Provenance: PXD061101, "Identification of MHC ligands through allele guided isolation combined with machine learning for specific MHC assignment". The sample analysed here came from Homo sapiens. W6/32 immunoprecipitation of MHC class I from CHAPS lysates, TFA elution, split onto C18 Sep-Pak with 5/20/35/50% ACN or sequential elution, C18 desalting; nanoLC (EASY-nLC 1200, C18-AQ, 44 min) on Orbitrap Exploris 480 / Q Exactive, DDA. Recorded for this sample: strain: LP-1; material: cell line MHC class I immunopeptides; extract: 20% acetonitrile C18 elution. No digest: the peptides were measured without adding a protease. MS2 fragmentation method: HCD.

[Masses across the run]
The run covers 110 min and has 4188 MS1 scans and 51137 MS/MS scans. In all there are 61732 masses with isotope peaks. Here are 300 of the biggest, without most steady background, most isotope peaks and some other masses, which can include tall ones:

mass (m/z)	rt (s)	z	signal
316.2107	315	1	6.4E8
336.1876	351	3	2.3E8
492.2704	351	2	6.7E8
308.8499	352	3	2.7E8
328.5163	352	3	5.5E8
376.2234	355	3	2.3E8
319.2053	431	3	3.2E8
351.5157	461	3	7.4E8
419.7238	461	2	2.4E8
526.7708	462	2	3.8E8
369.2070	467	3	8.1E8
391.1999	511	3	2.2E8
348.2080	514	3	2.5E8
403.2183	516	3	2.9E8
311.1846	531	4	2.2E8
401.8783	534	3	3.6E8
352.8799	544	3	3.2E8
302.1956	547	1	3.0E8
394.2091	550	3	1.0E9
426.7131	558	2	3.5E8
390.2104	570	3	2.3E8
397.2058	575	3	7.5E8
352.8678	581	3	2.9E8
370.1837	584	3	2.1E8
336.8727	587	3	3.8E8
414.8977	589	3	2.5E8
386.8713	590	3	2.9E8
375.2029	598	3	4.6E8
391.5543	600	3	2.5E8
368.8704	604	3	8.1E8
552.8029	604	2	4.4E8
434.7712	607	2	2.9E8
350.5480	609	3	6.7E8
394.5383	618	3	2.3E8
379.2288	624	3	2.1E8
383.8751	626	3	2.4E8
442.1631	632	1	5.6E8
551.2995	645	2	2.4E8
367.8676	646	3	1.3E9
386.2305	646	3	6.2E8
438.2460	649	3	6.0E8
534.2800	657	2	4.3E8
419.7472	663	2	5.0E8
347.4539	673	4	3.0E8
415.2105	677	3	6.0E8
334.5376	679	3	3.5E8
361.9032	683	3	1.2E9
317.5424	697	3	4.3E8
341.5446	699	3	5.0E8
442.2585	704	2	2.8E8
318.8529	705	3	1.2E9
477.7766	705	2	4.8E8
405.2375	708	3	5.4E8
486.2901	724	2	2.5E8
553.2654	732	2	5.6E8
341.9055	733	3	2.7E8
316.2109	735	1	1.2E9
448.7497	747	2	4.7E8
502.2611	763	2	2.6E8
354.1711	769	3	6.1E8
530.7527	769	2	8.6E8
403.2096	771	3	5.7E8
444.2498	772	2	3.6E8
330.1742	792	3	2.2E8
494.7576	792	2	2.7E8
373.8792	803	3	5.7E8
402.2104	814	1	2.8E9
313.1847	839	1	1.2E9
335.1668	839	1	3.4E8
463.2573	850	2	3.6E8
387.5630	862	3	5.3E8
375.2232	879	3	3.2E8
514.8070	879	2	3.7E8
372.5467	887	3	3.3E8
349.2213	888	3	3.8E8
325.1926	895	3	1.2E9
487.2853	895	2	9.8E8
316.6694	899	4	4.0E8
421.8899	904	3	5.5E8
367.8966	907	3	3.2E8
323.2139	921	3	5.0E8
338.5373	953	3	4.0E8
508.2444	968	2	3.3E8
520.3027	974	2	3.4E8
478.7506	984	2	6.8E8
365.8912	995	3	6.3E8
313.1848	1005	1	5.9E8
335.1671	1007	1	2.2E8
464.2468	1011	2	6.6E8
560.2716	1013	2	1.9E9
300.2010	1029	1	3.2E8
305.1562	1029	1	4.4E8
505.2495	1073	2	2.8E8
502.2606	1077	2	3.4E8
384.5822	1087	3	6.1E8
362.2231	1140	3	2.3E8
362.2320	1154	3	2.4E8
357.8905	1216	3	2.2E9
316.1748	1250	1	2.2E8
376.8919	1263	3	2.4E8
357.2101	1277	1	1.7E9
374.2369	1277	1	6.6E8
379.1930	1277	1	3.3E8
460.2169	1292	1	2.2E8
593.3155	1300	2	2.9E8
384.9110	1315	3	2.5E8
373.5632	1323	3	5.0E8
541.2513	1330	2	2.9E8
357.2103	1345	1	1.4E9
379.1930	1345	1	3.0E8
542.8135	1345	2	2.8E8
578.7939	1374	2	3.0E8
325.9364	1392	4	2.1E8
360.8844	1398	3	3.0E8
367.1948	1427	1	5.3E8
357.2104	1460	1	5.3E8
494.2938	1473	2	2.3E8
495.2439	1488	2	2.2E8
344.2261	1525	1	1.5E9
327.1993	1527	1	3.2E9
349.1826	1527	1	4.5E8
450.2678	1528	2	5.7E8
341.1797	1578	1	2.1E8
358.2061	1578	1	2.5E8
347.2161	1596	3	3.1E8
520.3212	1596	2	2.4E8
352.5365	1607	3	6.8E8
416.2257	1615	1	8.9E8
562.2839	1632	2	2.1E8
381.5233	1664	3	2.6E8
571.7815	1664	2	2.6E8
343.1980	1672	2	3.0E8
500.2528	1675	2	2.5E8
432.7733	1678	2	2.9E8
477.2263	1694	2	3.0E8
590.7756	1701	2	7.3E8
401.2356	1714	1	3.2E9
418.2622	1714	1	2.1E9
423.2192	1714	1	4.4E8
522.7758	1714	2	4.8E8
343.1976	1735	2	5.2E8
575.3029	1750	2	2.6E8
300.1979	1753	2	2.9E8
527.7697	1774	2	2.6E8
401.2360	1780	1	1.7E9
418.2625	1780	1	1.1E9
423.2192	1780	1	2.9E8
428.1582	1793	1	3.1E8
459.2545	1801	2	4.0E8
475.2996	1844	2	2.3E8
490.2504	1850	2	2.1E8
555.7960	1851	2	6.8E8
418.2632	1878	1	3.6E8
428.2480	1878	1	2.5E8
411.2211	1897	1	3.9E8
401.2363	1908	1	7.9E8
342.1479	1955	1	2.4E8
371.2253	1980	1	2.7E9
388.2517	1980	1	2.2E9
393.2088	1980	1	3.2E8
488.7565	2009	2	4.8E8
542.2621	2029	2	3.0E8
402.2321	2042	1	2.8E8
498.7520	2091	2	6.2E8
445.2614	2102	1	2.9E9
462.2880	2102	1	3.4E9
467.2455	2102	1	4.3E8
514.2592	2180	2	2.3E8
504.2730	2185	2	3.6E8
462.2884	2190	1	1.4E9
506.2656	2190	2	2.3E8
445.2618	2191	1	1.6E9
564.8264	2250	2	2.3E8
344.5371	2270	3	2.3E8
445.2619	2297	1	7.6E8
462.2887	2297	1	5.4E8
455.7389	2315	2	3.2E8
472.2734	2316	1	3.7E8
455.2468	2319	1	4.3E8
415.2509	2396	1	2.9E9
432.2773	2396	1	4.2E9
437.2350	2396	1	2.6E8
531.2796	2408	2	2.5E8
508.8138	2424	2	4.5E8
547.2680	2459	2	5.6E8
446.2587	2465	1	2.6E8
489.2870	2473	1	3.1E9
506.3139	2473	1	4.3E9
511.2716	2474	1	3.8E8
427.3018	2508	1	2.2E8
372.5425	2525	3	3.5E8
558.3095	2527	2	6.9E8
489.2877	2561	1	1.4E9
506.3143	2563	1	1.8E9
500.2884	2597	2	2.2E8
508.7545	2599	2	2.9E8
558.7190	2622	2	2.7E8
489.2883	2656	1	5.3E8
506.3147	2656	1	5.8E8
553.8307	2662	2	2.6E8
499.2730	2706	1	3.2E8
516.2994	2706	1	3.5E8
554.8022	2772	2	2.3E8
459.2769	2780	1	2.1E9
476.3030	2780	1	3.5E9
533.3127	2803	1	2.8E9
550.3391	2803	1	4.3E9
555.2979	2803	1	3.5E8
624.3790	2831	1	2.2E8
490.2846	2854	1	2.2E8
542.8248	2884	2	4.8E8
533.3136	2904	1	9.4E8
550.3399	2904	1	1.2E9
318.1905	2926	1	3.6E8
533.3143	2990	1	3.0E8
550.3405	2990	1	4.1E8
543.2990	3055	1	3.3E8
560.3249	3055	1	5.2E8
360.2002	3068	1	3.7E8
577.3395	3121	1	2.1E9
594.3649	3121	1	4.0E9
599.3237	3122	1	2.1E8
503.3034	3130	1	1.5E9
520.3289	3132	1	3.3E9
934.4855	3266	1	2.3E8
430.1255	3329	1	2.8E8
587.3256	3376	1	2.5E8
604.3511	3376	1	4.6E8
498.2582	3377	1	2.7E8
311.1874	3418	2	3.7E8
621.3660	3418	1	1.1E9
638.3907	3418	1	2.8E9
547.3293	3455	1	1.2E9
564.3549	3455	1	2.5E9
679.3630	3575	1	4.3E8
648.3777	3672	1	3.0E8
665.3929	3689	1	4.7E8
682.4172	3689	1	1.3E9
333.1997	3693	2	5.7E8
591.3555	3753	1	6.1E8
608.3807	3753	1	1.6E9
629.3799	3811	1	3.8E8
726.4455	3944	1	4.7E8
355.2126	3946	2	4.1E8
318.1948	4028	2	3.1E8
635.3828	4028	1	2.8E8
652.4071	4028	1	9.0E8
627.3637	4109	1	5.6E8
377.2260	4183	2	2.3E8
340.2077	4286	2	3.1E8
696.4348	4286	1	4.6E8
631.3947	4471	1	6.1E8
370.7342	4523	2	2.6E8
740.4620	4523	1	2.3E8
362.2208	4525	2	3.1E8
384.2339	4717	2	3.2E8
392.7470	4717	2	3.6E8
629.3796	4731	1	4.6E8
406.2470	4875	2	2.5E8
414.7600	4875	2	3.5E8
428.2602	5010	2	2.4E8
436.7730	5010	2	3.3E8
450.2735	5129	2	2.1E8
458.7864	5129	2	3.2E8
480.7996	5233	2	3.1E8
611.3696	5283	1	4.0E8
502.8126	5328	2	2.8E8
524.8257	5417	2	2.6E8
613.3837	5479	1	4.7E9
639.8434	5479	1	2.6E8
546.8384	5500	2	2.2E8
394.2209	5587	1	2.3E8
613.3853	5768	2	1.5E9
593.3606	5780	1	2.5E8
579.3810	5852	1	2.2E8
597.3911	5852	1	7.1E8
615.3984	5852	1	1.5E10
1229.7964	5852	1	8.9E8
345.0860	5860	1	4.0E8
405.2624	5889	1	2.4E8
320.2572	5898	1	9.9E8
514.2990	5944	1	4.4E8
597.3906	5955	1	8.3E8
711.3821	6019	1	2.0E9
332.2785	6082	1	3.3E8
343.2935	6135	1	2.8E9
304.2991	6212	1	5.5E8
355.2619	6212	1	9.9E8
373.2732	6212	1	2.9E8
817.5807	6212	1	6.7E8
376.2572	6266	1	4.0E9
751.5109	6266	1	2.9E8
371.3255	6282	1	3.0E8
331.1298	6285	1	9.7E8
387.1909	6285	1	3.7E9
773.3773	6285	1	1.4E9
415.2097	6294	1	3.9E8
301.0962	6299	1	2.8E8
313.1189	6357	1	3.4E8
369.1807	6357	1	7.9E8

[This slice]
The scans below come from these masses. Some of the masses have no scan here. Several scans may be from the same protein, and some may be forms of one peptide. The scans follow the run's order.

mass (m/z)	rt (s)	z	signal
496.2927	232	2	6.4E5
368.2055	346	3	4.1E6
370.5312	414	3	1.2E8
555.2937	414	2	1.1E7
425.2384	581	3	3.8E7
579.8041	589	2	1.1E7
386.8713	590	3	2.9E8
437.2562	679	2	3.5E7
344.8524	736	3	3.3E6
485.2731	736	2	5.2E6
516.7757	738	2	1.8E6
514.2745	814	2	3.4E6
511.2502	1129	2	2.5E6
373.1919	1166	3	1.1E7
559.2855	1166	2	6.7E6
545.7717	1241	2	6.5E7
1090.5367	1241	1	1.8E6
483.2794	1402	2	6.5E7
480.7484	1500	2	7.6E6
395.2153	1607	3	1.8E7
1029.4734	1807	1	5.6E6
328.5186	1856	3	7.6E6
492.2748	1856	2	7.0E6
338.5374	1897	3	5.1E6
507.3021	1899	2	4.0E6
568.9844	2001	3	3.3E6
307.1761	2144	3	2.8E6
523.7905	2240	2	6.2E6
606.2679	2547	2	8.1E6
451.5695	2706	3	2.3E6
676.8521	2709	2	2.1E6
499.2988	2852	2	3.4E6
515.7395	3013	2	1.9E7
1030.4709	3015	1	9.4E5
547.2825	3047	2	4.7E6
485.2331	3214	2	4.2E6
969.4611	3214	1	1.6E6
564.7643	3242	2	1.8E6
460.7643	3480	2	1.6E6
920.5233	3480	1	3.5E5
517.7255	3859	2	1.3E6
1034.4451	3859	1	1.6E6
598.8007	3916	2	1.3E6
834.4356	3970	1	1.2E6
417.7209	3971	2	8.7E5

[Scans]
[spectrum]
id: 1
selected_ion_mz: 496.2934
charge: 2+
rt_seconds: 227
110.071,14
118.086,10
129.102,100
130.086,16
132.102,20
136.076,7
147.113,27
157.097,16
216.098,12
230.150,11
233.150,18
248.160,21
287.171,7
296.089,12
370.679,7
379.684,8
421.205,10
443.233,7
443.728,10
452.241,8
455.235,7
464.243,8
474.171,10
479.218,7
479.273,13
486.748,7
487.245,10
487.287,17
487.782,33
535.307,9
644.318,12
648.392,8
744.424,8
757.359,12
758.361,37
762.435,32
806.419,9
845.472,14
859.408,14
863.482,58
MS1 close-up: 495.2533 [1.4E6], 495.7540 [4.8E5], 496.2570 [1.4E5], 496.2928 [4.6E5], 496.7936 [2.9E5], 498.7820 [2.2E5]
Best hit: KTNLTSVTK, very high
Assigned peaks: 129.102 [y1-H2O], 130.086 [y1-NH3], 147.113 [y1], 230.150 [b2], 248.160 [y2], 487.287 [precursor-H2O 2+], 487.782 [precursor-NH3 2+], 535.307 [y5], 648.392 [y6], 744.424 [b7], 762.435 [y7], 845.472 [b8], 863.482 [y8]

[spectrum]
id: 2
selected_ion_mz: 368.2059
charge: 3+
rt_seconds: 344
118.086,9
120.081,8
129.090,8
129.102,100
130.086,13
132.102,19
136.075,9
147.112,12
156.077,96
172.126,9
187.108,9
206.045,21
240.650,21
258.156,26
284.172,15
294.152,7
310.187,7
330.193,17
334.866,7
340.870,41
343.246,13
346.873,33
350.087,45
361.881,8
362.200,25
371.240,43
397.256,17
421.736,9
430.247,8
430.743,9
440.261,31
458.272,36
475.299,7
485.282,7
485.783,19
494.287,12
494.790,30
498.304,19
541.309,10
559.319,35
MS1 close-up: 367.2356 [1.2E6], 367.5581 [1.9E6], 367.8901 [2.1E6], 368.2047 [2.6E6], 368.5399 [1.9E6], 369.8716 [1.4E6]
Best hit: RTLSM(ox)TLKH, very high
Assigned peaks: 156.077 [y1], 240.650 [y4-H2O 2+], 258.156 [b2], 284.172 [y2], 294.152 [b5-H2O 2+], 343.246 [a3], 346.873 [precursor-CH4SO 3+], 362.200 [precursor-H2O 3+], 371.240 [b3], 397.256 [y3], 440.261 [b4-H2O], 458.272 [b4], 498.304 [y4], 541.309 [b5-CH4SO]

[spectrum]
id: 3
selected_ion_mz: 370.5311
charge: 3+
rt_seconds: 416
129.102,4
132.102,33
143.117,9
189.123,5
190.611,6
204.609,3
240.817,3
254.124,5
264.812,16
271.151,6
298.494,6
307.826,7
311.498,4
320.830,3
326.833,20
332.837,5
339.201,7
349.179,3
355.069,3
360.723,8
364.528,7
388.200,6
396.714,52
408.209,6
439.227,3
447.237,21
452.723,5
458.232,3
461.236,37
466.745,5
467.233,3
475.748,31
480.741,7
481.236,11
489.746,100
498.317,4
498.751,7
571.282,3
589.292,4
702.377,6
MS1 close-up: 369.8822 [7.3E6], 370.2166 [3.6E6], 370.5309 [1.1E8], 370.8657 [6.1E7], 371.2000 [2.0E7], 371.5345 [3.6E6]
Best hit: NRHLRDEGL, very high
Assigned peaks: 132.102 [y1], 189.123 [y2], 204.609 [b3 2+], 254.124 [b2-NH3], 271.151 [b2], 339.201 [b5 2+], 364.528 [precursor-H2O 3+], 388.200 [b6-NH3 2+], 396.714 [b6 2+], 408.209 [b3], 452.723 [b7-NH3 2+], 461.236 [b7 2+], 480.741 [b8-H2O 2+], 481.236 [b8-NH3 2+], 489.746 [b8 2+], 571.282 [y5-H2O], 589.292 [y5], 702.377 [y6]

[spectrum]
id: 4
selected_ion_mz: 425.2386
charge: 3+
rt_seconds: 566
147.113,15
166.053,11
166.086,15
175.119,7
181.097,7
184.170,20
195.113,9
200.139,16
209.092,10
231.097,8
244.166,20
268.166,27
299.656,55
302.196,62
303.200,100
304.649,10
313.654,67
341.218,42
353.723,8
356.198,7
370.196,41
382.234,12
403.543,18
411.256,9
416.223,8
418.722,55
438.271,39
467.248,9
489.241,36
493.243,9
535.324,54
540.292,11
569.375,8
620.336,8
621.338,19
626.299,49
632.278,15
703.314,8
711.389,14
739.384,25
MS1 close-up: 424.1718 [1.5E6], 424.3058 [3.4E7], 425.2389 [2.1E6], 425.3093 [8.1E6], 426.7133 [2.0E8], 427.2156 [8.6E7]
Best hit: RGTSSHLPPPPK, very high
Assigned peaks: 147.113 [y1], 195.113 [PP internal], 244.166 [y2], 268.166 [y5 2+], 304.649 [b6-H2O 2+], 313.654 [b6 2+], 341.218 [y3], 370.196 [b7 2+], 418.722 [b8 2+], 438.271 [y4], 467.248 [b9 2+], 489.241 [b5], 535.324 [y5], 626.299 [b6], 711.389 [a7], 739.384 [b7]

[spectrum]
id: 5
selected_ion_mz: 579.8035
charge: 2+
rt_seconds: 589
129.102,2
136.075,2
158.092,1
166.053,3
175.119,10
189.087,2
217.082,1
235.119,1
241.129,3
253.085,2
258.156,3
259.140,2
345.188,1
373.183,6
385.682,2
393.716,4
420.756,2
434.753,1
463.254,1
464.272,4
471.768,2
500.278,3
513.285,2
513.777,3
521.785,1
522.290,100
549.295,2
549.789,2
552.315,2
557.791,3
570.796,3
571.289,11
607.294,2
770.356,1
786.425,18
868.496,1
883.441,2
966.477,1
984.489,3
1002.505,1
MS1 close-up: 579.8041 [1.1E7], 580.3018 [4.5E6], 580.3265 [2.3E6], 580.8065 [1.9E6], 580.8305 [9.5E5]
Best hit: DTRPHYITR, very high
Assigned peaks: 136.075 [Imm-Y], 158.092 [y1-NH3], 175.119 [y1], 189.087 [a2], 217.082 [b2], 235.119 [PH internal], 258.156 [y2-H2O], 259.140 [y2-NH3], 345.188 [y5 2+], 373.183 [b3], 385.682 [b6 2+], 393.716 [y6 2+], 463.254 [y7-NH3 2+], 471.768 [y7 2+], 513.285 [y8-H2O 2+], 513.777 [y8-NH3 2+], 522.290 [y8 2+], 552.315 [y4], 570.796 [precursor-H2O 2+], 571.289 [precursor-NH3 2+], 607.294 [b5], 770.356 [b6], 786.425 [y6], 883.441 [b7], 966.477 [b8-H2O], 984.489 [b8]

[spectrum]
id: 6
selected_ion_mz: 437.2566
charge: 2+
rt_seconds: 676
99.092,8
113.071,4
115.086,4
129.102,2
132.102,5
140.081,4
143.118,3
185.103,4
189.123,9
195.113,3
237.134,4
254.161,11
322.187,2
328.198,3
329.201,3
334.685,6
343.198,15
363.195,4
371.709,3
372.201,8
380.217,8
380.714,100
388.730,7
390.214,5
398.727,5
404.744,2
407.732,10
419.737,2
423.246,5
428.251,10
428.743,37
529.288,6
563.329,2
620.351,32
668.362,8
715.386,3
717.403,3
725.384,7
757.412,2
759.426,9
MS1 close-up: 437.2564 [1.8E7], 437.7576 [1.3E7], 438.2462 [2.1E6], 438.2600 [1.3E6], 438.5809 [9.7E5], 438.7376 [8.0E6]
Best hit: PRGFARGL, very high
Assigned peaks: 132.102 [y1], 189.123 [y2], 237.134 [b2-NH3], 254.161 [b2], 328.198 [y3-NH3], 334.685 [b6-NH3 2+], 343.198 [b6 2+], 363.195 [b7-NH3 2+], 371.709 [b7 2+], 380.217 [y7-NH3 2+], 388.730 [y7 2+], 428.251 [precursor-H2O 2+], 428.743 [precursor-NH3 2+], 529.288 [b5], 563.329 [y5], 620.351 [y6], 668.362 [b6-NH3], 725.384 [b7-NH3], 759.426 [y7-NH3]

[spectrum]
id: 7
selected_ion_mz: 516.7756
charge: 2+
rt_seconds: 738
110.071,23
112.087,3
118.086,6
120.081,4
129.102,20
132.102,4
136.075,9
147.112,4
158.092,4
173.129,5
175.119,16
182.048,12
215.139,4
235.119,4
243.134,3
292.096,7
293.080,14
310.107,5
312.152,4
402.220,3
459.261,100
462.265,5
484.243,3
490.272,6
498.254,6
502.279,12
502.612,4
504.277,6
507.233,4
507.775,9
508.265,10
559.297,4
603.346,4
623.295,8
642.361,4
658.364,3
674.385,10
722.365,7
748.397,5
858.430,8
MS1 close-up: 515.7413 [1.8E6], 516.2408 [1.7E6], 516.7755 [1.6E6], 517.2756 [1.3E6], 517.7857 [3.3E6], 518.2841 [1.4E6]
Best hit: DSRAVLSER, very high
Assigned peaks: 112.087 [Imm-R-NH3], 158.092 [y1-NH3], 175.119 [y1], 459.261 [y8 2+], 504.277 [y4], 507.775 [precursor-H2O 2+], 508.265 [precursor-NH3 2+], 603.346 [y5], 642.361 [b6], 674.385 [y6], 858.430 [b8]

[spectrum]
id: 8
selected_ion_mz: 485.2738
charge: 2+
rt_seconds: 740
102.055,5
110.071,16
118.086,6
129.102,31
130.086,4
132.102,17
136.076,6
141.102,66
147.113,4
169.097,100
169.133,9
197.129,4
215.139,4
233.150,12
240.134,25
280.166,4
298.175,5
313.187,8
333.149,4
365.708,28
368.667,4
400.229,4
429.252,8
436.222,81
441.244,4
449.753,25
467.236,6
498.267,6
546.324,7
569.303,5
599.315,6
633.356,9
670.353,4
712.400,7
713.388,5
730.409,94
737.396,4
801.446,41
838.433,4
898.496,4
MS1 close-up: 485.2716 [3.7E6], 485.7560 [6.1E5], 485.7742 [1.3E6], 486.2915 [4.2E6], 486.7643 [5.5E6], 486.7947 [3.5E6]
Best hit: APAPSKGQTL, very high
Assigned peaks: 132.102 [y1], 141.102 [a2], 169.097 [b2], 215.139 [y2-H2O], 233.150 [y2], 240.134 [b3], 313.187 [PSK internal], 365.708 [y7 2+], 441.244 [y9-NH3 2+], 449.753 [y9 2+], 498.267 [PSKGQ internal], 546.324 [y5], 599.315 [PSKGQT internal], 633.356 [y6], 712.400 [y7-H2O], 713.388 [y7-NH3], 730.409 [y7], 737.396 [b8], 801.446 [y8], 838.433 [b9], 898.496 [y9]

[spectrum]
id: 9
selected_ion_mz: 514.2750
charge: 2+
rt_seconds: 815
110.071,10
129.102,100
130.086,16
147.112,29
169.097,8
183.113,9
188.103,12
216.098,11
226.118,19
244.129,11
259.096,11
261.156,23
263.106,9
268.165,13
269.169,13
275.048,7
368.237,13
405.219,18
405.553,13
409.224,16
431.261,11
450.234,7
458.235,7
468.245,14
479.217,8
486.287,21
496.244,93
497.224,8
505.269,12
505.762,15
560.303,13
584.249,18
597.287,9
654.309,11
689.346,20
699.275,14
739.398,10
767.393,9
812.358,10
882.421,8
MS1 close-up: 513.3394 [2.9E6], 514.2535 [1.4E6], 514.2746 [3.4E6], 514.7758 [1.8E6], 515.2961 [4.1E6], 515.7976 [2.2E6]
Best hit: (pyro)-QVKEEGINK, very high
Assigned peaks: 129.102 [y1-H2O], 130.086 [y1-NH3], 147.112 [y1], 183.113 [a2], 244.129 [y2-NH3], 261.156 [y2], 409.224 [y7 2+], 431.261 [y4], 450.234 [b4-H2O], 468.245 [b4], 505.269 [precursor-H2O 2+], 505.762 [precursor-NH3 2+], 560.303 [y5], 597.287 [b5], 654.309 [b6], 689.346 [y6], 739.398 [a7], 767.393 [b7]

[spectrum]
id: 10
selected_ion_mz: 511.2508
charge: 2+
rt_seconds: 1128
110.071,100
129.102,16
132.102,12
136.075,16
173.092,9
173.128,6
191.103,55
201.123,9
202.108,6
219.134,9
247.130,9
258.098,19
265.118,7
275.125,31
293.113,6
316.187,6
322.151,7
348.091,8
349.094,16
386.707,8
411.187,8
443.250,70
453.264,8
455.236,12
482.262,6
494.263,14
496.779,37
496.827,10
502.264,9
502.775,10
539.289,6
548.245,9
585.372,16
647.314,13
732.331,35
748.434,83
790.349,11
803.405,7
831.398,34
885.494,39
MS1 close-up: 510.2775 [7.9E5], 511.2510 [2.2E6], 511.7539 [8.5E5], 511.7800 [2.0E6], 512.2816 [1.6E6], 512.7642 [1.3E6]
Best hit: SPHPPSEVTA, moderate
Assigned peaks: 110.071 [Imm-H], 173.092 [y2-H2O], 191.103 [y2], 322.151 [b3], 411.187 [PPSE internal], 732.331 [b7], 803.405 [a8], 831.398 [b8]

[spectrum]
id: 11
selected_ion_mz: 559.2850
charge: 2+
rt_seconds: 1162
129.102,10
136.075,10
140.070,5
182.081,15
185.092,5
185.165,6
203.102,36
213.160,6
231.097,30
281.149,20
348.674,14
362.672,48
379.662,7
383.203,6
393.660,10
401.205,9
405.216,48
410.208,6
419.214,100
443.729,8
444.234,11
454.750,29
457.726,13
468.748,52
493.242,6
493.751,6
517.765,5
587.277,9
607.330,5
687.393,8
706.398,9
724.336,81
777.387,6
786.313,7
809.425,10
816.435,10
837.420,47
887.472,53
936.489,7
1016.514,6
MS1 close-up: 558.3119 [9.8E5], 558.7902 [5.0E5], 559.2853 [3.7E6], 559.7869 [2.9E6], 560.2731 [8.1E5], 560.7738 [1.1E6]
Best hit: TEAERHLVY, very high
Assigned peaks: 136.075 [Imm-Y], 182.081 [y1], 185.165 [LV-CO internal], 203.102 [a2], 213.160 [LV internal], 231.097 [b2], 281.149 [y2], 362.672 [b6 2+], 410.208 [b7-H2O 2+], 419.214 [b7 2+], 468.748 [b8 2+], 587.277 [b5], 687.393 [y5], 724.336 [b6], 809.425 [a7], 816.435 [y6], 837.420 [b7], 887.472 [y7], 936.489 [b8], 1016.514 [y8]

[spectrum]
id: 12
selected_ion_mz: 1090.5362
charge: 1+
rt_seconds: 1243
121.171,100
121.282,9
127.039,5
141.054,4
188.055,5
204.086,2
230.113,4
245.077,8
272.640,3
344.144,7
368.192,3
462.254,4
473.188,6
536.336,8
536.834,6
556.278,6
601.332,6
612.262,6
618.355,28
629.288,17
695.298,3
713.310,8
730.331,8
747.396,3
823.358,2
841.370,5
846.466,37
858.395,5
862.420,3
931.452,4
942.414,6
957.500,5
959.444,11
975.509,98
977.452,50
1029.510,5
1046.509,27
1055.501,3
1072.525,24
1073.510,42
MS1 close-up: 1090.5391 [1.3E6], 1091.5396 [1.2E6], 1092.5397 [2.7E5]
Best hit: DEVERTQTL, very high
Assigned peaks: 230.113 [TQ internal], 245.077 [b2], 344.144 [b3], 462.254 [y4], 473.188 [b4], 601.332 [y5-NH3], 612.262 [b5-NH3], 618.355 [y5], 629.288 [b5], 713.310 [b6-NH3], 730.331 [b6], 747.396 [y6], 841.370 [b7-NH3], 846.466 [y7], 858.395 [b7], 931.452 [a8], 942.414 [b8-NH3], 957.500 [y8-H2O], 959.444 [b8], 975.509 [y8], 1072.525 [precursor-H2O], 1073.510 [precursor-NH3]

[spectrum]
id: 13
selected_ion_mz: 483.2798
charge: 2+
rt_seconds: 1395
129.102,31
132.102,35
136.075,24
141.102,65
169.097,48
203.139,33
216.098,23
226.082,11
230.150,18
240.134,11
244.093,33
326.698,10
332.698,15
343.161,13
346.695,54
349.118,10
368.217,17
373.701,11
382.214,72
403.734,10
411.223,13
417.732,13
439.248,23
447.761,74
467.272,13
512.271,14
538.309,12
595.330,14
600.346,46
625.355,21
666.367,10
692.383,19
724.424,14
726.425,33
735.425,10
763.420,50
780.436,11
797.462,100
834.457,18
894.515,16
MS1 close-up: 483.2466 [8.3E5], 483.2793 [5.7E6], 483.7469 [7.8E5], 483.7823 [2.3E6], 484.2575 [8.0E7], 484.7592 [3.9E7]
Best hit: APAARAPQAL, very high
Assigned peaks: 132.102 [y1], 141.102 [a2], 169.097 [b2], 203.139 [y2], 240.134 [b3], 373.701 [b8-NH3 2+], 382.214 [b8 2+], 411.223 [y4-NH3], 417.732 [b9 2+], 439.248 [y9-NH3 2+], 447.761 [y9 2+], 467.272 [b5], 538.309 [b6], 726.425 [y7], 735.425 [a8], 763.420 [b8], 780.436 [y8-NH3], 797.462 [y8], 834.457 [b9], 894.515 [y9]

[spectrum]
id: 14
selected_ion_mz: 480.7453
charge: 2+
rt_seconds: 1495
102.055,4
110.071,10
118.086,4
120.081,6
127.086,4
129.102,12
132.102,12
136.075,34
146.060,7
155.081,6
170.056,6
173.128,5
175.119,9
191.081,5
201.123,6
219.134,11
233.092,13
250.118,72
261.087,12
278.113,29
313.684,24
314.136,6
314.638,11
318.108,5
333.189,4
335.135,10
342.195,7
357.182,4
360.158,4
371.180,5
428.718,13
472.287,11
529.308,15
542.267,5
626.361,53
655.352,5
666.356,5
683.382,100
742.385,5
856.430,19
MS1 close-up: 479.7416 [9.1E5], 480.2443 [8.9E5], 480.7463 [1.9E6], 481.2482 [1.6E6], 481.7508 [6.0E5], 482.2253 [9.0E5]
Best hit: NYGPGPSLR, high
Assigned peaks: 127.086 [GP-CO internal], 136.075 [Imm-Y], 155.081 [GP internal], 173.128 [SL-CO internal], 175.119 [y1], 201.123 [SL internal], 250.118 [a2], 261.087 [b2-NH3], 278.113 [b2], 313.684 [y6 2+], 318.108 [b3-NH3], 333.189 [y7-H2O 2+], 335.135 [b3], 342.195 [y7 2+], 472.287 [y4], 529.308 [y5], 626.361 [y6], 666.356 [y7-NH3], 683.382 [y7]

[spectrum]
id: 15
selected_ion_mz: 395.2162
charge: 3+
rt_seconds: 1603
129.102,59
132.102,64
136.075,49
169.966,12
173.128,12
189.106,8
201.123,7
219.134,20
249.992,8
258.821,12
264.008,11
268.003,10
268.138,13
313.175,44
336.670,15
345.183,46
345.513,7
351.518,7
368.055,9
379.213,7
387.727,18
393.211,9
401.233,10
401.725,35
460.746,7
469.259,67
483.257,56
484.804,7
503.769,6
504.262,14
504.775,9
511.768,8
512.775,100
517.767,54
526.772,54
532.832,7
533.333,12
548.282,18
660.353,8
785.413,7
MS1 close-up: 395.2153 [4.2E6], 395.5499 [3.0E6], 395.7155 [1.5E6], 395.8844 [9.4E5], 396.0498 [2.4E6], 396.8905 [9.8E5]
Best hit: no peptide assigned

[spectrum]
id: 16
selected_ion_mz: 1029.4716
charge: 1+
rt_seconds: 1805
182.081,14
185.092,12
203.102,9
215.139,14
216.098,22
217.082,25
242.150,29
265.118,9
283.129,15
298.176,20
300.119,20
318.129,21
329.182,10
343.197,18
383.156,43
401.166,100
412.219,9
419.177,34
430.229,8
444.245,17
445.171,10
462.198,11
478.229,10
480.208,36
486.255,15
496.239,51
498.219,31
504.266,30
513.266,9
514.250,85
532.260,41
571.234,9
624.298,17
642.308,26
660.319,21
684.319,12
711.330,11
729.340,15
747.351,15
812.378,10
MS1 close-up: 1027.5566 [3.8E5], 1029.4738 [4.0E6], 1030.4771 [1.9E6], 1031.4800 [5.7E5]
Best hit: SETTLQSTY, very high
Assigned peaks: 182.081 [y1], 185.092 [TT-H2O internal], 203.102 [TT internal], 215.139 [TL internal], 216.098 [QS internal], 217.082 [b2], 242.150 [LQ internal], 265.118 [y2-H2O], 283.129 [y2], 318.129 [b3], 329.182 [LQS internal], 343.197 [TLQ internal], 401.166 [b4-H2O], 419.177 [b4], 430.229 [TLQS internal], 444.245 [TTLQ internal], 480.208 [y4-H2O], 498.219 [y4], 504.266 [a5], 514.250 [b5-H2O], 532.260 [b5], 642.308 [b6-H2O], 660.319 [b6], 729.340 [b7-H2O], 747.351 [b7]

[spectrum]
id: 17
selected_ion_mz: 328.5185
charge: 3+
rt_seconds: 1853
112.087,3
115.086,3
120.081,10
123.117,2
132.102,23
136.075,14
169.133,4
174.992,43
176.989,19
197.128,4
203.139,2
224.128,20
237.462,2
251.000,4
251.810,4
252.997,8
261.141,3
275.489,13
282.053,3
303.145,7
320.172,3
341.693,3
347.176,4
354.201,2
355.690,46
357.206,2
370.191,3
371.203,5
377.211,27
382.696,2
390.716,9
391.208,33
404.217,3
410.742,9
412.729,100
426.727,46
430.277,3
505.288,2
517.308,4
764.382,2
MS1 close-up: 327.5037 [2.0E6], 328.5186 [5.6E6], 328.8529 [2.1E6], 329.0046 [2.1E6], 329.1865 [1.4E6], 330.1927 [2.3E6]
Best hit: YRFSRAAL, very high
Assigned peaks: 112.087 [Imm-R-NH3], 120.081 [Imm-F], 132.102 [y1], 136.075 [Imm-Y], 203.139 [y2], 303.145 [b2-NH3], 320.172 [b2], 347.176 [b5-NH3 2+], 355.690 [b5 2+], 382.696 [b6-NH3 2+], 391.208 [b6 2+], 410.742 [y7 2+], 426.727 [b7 2+], 430.277 [y4], 517.308 [y5], 764.382 [b6-NH3]

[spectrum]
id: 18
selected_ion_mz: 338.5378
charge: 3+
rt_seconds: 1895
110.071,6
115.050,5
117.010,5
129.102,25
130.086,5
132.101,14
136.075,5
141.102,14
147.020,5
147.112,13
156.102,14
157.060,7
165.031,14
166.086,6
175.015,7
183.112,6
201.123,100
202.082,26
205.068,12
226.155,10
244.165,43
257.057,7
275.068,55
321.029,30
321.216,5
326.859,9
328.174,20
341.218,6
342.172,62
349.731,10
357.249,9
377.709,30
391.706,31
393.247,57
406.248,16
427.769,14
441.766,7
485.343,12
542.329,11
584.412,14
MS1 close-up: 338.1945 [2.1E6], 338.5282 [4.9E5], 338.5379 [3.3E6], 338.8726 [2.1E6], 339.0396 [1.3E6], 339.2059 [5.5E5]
Best hit: DISNVKIPK, very high
Assigned peaks: 129.102 [y1-H2O], 130.086 [y1-NH3], 147.112 [y1], 201.123 [a2], 226.155 [y2-H2O], 244.165 [y2], 341.218 [y6-NH3 2+], 349.731 [y6 2+], 357.249 [y3], 393.247 [y7 2+], 485.343 [y4], 584.412 [y5]

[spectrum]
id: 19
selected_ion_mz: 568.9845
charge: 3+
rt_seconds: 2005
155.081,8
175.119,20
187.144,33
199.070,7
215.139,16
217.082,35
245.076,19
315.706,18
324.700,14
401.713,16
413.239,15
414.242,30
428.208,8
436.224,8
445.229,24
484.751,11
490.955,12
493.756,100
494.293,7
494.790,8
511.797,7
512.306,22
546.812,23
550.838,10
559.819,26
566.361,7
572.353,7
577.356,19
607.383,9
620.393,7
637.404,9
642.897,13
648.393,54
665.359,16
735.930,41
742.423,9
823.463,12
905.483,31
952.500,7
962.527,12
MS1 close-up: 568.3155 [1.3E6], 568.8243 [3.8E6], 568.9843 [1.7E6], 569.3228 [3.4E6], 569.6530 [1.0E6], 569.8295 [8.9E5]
Best hit: AHRIVAPGKGILAADES, high
Assigned peaks: 217.082 [y2-H2O], 324.700 [b6 2+], 494.293 [b10 2+], 494.790 [b10 2+ M+1], 550.838 [b11 2+], 566.361 [PGKGIL internal], 577.356 [b5], 607.383 [b12 2+], 642.897 [b13 2+], 648.393 [b6], 735.930 [b15 2+]

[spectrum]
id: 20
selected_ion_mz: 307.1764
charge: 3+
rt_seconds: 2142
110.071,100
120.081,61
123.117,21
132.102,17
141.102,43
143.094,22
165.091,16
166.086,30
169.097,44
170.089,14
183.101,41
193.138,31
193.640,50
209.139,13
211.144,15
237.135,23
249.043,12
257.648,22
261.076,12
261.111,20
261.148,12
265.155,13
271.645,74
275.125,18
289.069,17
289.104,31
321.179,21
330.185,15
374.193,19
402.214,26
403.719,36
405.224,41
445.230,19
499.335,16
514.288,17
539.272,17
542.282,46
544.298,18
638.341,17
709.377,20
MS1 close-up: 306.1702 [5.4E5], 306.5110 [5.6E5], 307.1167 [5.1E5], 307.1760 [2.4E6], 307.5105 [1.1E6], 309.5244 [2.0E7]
Best hit: LPAVHHVF, very high
Assigned peaks: 110.071 [Imm-H], 120.081 [Imm-F], 166.086 [y1], 211.144 [b2], 265.155 [y2], 374.193 [VHH internal], 402.214 [y3], 403.719 [y7 2+], 405.224 [PAVH internal], 445.230 [AVHH internal], 539.272 [y4], 542.282 [PAVHH internal], 638.341 [y5], 709.377 [y6]

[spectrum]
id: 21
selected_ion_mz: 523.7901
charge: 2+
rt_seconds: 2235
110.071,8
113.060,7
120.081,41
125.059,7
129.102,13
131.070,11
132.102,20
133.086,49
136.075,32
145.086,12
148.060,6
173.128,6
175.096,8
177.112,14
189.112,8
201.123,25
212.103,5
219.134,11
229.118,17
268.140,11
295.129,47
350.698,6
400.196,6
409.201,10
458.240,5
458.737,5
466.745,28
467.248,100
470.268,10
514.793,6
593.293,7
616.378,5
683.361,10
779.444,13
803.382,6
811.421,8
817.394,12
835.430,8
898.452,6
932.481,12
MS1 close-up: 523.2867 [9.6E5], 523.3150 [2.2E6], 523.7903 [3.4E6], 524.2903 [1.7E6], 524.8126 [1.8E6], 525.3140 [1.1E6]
Best hit: (pyro)-QRYLRQSL, very high
Assigned peaks: 132.102 [y1], 136.075 [Imm-Y], 201.123 [y2-H2O], 219.134 [y2], 268.140 [b2], 350.698 [b5 2+], 458.240 [b7 2+], 458.737 [b7 2+ M+1], 616.378 [y5], 683.361 [b5-NH3], 779.444 [y6], 811.421 [b6-NH3], 898.452 [b7-NH3]

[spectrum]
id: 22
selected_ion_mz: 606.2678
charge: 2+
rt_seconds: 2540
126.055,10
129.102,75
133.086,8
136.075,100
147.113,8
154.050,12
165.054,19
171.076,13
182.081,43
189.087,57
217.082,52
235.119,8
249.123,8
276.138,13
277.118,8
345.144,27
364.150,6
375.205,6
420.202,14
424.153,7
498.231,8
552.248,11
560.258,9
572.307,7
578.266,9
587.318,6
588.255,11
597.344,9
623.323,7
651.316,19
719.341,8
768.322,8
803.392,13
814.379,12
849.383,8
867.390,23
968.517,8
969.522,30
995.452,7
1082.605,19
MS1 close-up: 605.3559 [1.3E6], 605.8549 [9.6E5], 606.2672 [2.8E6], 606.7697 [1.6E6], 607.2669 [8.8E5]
Best hit: SEFEM(ox)KVYY, very high
Assigned peaks: 136.075 [Imm-Y], 182.081 [y1], 189.087 [a2], 217.082 [b2], 249.123 [EF-CO internal], 276.138 [M(ox)K internal], 277.118 [EF internal], 345.144 [y2], 364.150 [b3], 375.205 [M(ox)KV internal], 424.153 [FEM(ox) internal], 498.231 [y7 2+], 552.248 [FEM(ox)K internal], 572.307 [y4], 719.341 [y5], 768.322 [b6], 803.392 [b7-CH4SO], 849.383 [b7-H2O], 867.390 [b7], 995.452 [y7]

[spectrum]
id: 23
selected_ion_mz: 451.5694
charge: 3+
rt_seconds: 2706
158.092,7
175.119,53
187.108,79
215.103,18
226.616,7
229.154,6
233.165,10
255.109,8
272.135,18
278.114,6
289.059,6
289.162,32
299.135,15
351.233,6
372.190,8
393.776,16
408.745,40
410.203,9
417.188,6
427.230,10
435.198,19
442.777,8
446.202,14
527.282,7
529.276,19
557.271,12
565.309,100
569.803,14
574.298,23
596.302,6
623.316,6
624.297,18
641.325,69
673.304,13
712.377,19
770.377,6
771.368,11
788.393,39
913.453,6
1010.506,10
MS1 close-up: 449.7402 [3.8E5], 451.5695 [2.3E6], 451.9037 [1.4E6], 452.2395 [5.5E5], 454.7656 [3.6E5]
Best hit: DVKPSNFLYNR, very high
Assigned peaks: 158.092 [y1-NH3], 175.119 [y1], 187.108 [a2], 215.103 [b2], 226.616 [y3 2+], 272.135 [y2-NH3], 278.114 [YN internal], 289.162 [y2], 299.135 [PSN internal], 427.230 [KPSN internal], 435.198 [y3-NH3], 446.202 [PSNF internal], 527.282 [b5], 565.309 [y4], 569.803 [y9 2+], 623.316 [b6-H2O], 624.297 [b6-NH3], 641.325 [b6], 712.377 [y5], 770.377 [b7-H2O], 771.368 [b7-NH3], 788.393 [b7], 913.453 [y7], 1010.506 [y8]

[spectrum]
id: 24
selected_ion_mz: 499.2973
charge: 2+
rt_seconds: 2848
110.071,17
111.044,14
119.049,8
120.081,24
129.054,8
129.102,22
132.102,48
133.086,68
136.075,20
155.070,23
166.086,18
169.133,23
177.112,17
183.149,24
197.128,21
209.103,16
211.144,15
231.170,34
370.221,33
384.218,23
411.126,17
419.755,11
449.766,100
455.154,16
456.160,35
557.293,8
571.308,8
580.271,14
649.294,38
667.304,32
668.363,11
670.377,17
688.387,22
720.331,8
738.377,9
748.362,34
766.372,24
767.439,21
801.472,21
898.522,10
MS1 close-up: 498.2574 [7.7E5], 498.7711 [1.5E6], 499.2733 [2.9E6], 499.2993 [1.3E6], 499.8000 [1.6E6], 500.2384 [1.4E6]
Best hit: VPLEEKAVL, high
Assigned peaks: 132.102 [y1], 169.133 [a2], 197.128 [b2], 231.170 [y2], 384.218 [b7 2+], 449.766 [y8 2+], 668.363 [PLEEKA internal], 670.377 [y6-H2O], 688.387 [y6], 801.472 [y7], 898.522 [y8]

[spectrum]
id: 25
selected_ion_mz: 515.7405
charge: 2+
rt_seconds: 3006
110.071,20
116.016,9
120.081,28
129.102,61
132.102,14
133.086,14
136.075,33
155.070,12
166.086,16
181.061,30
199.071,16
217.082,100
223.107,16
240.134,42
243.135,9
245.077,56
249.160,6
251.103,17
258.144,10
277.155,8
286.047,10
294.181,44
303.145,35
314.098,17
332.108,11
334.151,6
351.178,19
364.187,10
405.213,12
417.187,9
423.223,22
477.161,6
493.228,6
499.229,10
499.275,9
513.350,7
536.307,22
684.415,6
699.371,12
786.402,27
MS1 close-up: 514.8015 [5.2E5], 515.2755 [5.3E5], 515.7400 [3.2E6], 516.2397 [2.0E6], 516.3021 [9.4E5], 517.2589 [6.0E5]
Best hit: DESYIEKF, very high
Assigned peaks: 120.081 [Imm-F], 136.075 [Imm-Y], 166.086 [y1], 217.082 [a2], 223.107 [SY-CO internal], 240.134 [EK-H2O internal], 243.135 [IE internal], 245.077 [b2], 251.103 [SY internal], 258.144 [EK internal], 277.155 [y2-NH3], 294.181 [y2], 314.098 [b3-H2O], 332.108 [b3], 364.187 [SYI internal], 405.213 [y3-H2O], 423.223 [y3], 477.161 [b4-H2O], 493.228 [ESYI internal], 536.307 [y4], 699.371 [y5], 786.402 [y6]

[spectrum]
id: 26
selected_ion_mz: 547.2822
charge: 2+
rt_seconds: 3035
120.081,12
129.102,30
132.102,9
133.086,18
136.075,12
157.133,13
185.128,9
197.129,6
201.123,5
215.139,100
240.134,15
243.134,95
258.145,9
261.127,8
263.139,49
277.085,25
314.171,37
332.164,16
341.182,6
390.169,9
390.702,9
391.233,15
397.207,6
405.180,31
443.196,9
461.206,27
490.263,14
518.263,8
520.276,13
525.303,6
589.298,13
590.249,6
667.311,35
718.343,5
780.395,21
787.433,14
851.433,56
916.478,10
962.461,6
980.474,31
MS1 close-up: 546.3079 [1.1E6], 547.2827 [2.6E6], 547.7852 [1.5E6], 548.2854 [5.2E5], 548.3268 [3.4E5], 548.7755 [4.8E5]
Best hit: IEALM(ox)EKPF, very high
Assigned peaks: 120.081 [Imm-F], 157.133 [AL-CO internal], 185.128 [AL internal], 215.139 [a2], 240.134 [EK-H2O internal], 243.134 [b2], 258.145 [EK internal], 261.127 [LM(ox) internal], 263.139 [y2], 277.085 [M(ox)E internal], 314.171 [b3], 332.164 [ALM(ox) internal], 390.169 [LM(ox)E internal], 390.702 [y6 2+], 391.233 [y3], 405.180 [M(ox)EK internal], 461.206 [EALM(ox) internal], 518.263 [LM(ox)EK internal], 520.276 [y4], 667.311 [y5], 780.395 [y6], 787.433 [y7-CH4SO], 851.433 [y7], 916.478 [y8-CH4SO], 962.461 [y8-H2O], 980.474 [y8]

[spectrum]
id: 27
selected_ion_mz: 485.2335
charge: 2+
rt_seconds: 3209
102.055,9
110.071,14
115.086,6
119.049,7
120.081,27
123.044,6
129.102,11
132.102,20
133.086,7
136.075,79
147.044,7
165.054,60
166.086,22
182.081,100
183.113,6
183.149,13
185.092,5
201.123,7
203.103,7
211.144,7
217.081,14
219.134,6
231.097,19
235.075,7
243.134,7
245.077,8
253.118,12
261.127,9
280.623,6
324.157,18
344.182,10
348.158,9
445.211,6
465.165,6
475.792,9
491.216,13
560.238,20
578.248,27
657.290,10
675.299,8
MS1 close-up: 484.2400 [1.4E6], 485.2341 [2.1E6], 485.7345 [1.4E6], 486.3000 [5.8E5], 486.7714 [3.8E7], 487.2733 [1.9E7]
Best hit: TEIM(ox)SPLY, very high
Assigned peaks: 102.055 [Imm-E], 136.075 [Imm-Y], 182.081 [y1], 183.149 [PL-CO internal], 185.092 [SP internal], 203.103 [a2], 211.144 [PL internal], 231.097 [b2], 235.075 [M(ox)S internal], 243.134 [EI internal], 261.127 [IM(ox) internal], 344.182 [b3], 348.158 [IM(ox)S internal], 445.211 [IM(ox)SP internal], 491.216 [b4], 560.238 [b5-H2O], 578.248 [b5], 657.290 [b6-H2O], 675.299 [b6]

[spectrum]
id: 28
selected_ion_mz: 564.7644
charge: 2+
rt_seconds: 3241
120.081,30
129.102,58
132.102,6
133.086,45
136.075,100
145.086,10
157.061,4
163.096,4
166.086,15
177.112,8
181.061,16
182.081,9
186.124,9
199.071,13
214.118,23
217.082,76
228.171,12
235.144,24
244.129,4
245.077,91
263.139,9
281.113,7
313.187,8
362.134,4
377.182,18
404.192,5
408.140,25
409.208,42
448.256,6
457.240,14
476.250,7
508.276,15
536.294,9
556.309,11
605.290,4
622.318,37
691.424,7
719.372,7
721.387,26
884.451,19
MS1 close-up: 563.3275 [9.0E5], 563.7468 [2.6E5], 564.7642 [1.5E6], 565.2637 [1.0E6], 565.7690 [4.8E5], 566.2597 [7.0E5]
Best hit: DEYVNVKDF, very high
Assigned peaks: 120.081 [Imm-F], 136.075 [Imm-Y], 166.086 [y1], 186.124 [VN-CO internal], 214.118 [VN internal], 217.082 [a2], 228.171 [VK internal], 235.144 [YV-CO internal], 244.129 [KD internal], 245.077 [b2], 263.139 [YV internal], 281.113 [y2], 313.187 [VNV internal], 377.182 [YVN internal], 408.140 [b3], 409.208 [y3], 457.240 [NVKD internal], 476.250 [YVNV internal], 508.276 [y4], 605.290 [y5-NH3], 622.318 [y5], 721.387 [y6], 884.451 [y7]

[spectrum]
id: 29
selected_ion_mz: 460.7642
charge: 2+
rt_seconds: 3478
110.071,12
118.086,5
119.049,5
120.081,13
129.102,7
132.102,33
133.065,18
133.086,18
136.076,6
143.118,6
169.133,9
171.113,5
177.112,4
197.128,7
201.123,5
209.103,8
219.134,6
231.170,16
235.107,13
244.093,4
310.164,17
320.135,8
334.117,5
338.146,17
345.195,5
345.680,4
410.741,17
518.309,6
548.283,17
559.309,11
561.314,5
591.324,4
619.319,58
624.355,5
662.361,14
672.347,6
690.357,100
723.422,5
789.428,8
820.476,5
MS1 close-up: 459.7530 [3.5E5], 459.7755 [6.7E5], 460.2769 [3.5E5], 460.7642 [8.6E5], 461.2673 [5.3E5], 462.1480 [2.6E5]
Best hit: HAEPLAAVL, very high
Assigned peaks: 110.071 [Imm-H], 132.102 [y1], 143.118 [AV-CO internal], 171.113 [AV internal], 209.103 [b2], 231.170 [y2], 310.164 [b6 2+], 320.135 [b3-H2O], 338.146 [b3], 345.680 [b7 2+], 548.283 [b5], 591.324 [a6], 619.319 [b6], 662.361 [a7], 672.347 [b7-H2O], 690.357 [b7], 789.428 [b8]

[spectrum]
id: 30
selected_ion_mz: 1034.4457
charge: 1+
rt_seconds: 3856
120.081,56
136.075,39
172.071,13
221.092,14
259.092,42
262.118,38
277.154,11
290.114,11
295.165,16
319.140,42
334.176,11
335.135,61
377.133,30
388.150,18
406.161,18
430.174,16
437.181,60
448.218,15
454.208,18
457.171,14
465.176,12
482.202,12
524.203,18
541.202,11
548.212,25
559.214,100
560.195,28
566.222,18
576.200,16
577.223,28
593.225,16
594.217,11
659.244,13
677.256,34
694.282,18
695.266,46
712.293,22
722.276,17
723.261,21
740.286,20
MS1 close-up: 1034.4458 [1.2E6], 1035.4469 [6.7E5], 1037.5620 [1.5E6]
Best hit: EEFNGYLY, very high
Assigned peaks: 120.081 [Imm-F], 136.075 [Imm-Y], 259.092 [b2], 277.154 [y2-H2O], 295.165 [y2], 319.140 [FNG internal], 334.176 [GYL internal], 335.135 [NGY internal], 406.161 [b3], 448.218 [NGYL internal], 482.202 [FNGY internal], 559.214 [b5-H2O], 560.195 [b5-NH3], 577.223 [b5], 712.293 [a6], 722.276 [b6-H2O], 723.261 [b6-NH3], 740.286 [b6]

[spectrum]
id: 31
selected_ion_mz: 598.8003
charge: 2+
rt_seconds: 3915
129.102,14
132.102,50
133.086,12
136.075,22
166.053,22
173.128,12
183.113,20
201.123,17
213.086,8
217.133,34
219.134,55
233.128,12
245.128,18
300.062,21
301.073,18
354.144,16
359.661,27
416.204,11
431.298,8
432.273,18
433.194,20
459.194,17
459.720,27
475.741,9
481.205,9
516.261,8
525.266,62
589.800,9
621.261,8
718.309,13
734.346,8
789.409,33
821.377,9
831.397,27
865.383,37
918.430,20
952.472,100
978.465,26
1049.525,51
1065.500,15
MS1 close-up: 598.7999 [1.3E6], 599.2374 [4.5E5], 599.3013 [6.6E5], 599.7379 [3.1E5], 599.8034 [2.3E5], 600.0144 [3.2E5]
Best hit: FPYARDDLSL, very high
Assigned peaks: 132.102 [y1], 136.075 [Imm-Y], 201.123 [y2-H2O], 217.133 [a2], 219.134 [y2], 245.128 [b2], 433.194 [b7 2+], 516.261 [y9-H2O 2+], 525.266 [y9 2+], 589.800 [precursor-H2O 2+], 789.409 [y7], 865.383 [b7], 952.472 [y8], 978.465 [b8], 1049.525 [y9], 1065.500 [b9]

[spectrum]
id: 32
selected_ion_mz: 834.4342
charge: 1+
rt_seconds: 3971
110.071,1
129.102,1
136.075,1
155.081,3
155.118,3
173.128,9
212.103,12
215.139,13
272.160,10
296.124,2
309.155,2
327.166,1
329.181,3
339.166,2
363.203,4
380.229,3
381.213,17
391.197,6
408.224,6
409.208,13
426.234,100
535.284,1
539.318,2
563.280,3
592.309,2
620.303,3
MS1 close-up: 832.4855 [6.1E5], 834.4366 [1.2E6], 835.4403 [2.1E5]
Best hit: (pyro)-QPSIPGGPV, very high
Assigned peaks: 155.081 [PG internal], 212.103 [PGG internal], 215.139 [y2], 272.160 [y3], 296.124 [b3], 309.155 [PGGP internal], 329.181 [y4], 381.213 [a4], 391.197 [b4-H2O], 409.208 [b4], 426.234 [y5], 535.284 [a6], 539.318 [y6], 563.280 [b6], 592.309 [a7], 620.303 [b7]

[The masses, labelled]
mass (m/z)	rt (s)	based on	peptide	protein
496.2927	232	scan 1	KTNLTSVTK	HTT
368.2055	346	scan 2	RTLSM(ox)TLKH	VPS52
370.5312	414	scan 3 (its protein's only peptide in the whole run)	NRHLRDEGL	VAPA (rests on one peptide)
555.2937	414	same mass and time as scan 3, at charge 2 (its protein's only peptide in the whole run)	NRHLRDEGL	VAPA (rests on one peptide)
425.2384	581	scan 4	RGTSSHLPPPPK	PRRC2C
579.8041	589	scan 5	DTRPHYITR	VPS52
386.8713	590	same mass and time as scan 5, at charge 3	DTRPHYITR	VPS52
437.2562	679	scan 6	PRGFARGL	CBX3 (or a close relative)
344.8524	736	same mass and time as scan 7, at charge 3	DSRAVLSER	AKAP8L
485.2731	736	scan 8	APAPSKGQTL	C15orf39
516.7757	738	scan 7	DSRAVLSER	AKAP8L
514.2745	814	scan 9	(pyro)-QVKEEGINK	PARP1
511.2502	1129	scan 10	SPHPPSEVTA (uncertain)	MKRN2, if the peptide is right
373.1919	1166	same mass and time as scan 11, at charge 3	TEAERHLVY	SETD6
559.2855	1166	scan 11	TEAERHLVY	SETD6
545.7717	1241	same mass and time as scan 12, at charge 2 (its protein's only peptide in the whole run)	DEVERTQTL	KIF15 (rests on one peptide)
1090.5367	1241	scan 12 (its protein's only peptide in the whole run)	DEVERTQTL	KIF15 (rests on one peptide)
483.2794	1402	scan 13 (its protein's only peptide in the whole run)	APAARAPQAL	VEGFA (rests on one peptide)
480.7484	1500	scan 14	NYGPGPSLR	PRRC2C
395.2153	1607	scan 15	no label	-
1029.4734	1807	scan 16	SETTLQSTY	AKAP8L
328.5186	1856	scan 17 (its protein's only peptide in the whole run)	YRFSRAAL	TOMM22 (rests on one peptide)
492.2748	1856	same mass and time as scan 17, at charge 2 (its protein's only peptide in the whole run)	YRFSRAAL	TOMM22 (rests on one peptide)
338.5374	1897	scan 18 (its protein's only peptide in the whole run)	DISNVKIPK	RPL6 (rests on one peptide)
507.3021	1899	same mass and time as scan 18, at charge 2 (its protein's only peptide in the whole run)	DISNVKIPK	RPL6 (rests on one peptide)
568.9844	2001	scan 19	AHRIVAPGKGILAADES	ALDOA
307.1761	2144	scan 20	LPAVHHVF	HTT
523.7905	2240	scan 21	(pyro)-QRYLRQSL	XPO6
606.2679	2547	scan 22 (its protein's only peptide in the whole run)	SEFEM(ox)KVYY	C6orf120 (rests on one peptide)
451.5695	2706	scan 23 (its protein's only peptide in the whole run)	DVKPSNFLYNR	CDC7 (rests on one peptide)
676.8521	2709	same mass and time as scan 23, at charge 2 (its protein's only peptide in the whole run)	DVKPSNFLYNR	CDC7 (rests on one peptide)
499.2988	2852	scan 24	VPLEEKAVL	FTSJ3
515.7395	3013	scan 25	DESYIEKF	XPO6
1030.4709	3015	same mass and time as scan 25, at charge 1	DESYIEKF	XPO6
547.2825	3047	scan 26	IEALM(ox)EKPF	VPS33A
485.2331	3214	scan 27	TEIM(ox)SPLY	FTSJ3
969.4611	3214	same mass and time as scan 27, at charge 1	TEIM(ox)SPLY	FTSJ3
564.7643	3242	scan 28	DEYVNVKDF	PDCD6IP
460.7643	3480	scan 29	HAEPLAAVL	PLEKHM3
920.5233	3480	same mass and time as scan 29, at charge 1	HAEPLAAVL	PLEKHM3
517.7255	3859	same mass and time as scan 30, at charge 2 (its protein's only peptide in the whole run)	EEFNGYLY	STARD4 (rests on one peptide)
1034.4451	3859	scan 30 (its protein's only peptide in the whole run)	EEFNGYLY	STARD4 (rests on one peptide)
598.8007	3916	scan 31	FPYARDDLSL	C15orf39
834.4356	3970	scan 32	(pyro)-QPSIPGGPV	AHSG of Bos taurus, a contaminant
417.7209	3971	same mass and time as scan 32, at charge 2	(pyro)-QPSIPGGPV	AHSG of Bos taurus, a contaminant

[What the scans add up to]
- Scans 1 and 20: 2 peptides of Huntingtin (HTT, P42858). These scans cover residues 1402-1410 and 2183-2190 of its 3142 residues.
- Scans 2 and 5: 2 peptides of Vacuolar protein sorting-associated protein 52 homolog (VPS52, Q8N1B4). These scans cover residues 421-429 and 503-511 of its 723 residues.
- Scans 4 and 14: 2 peptides of Protein PRRC2C (PRRC2C, Q9Y520). These scans cover residues 163-171 and 400-411 of its 2896 residues.
- Scans 7 and 16: 2 peptides of A-kinase anchor protein 8-like (AKAP8L, Q9ULX6). These scans cover residues 10-18 and 129-137 of its 646 residues.
- Scans 8 and 31: 2 peptides of Uncharacterized protein C15orf39 (C15orf39, Q6ZRI6). These scans cover residues 177-186 and 378-387 of its 1047 residues.
- Scans 21 and 25: 2 peptides of Exportin-6 (XPO6, Q96QU8). These scans cover residues 364-371 and 487-494 of its 1125 residues.
- Scans 24 and 27: 2 peptides of pre-rRNA 2'-O-ribose RNA methyltransferase FTSJ3 (FTSJ3, Q8IY81). These scans cover residues 513-521 and 580-587 of its 847 residues.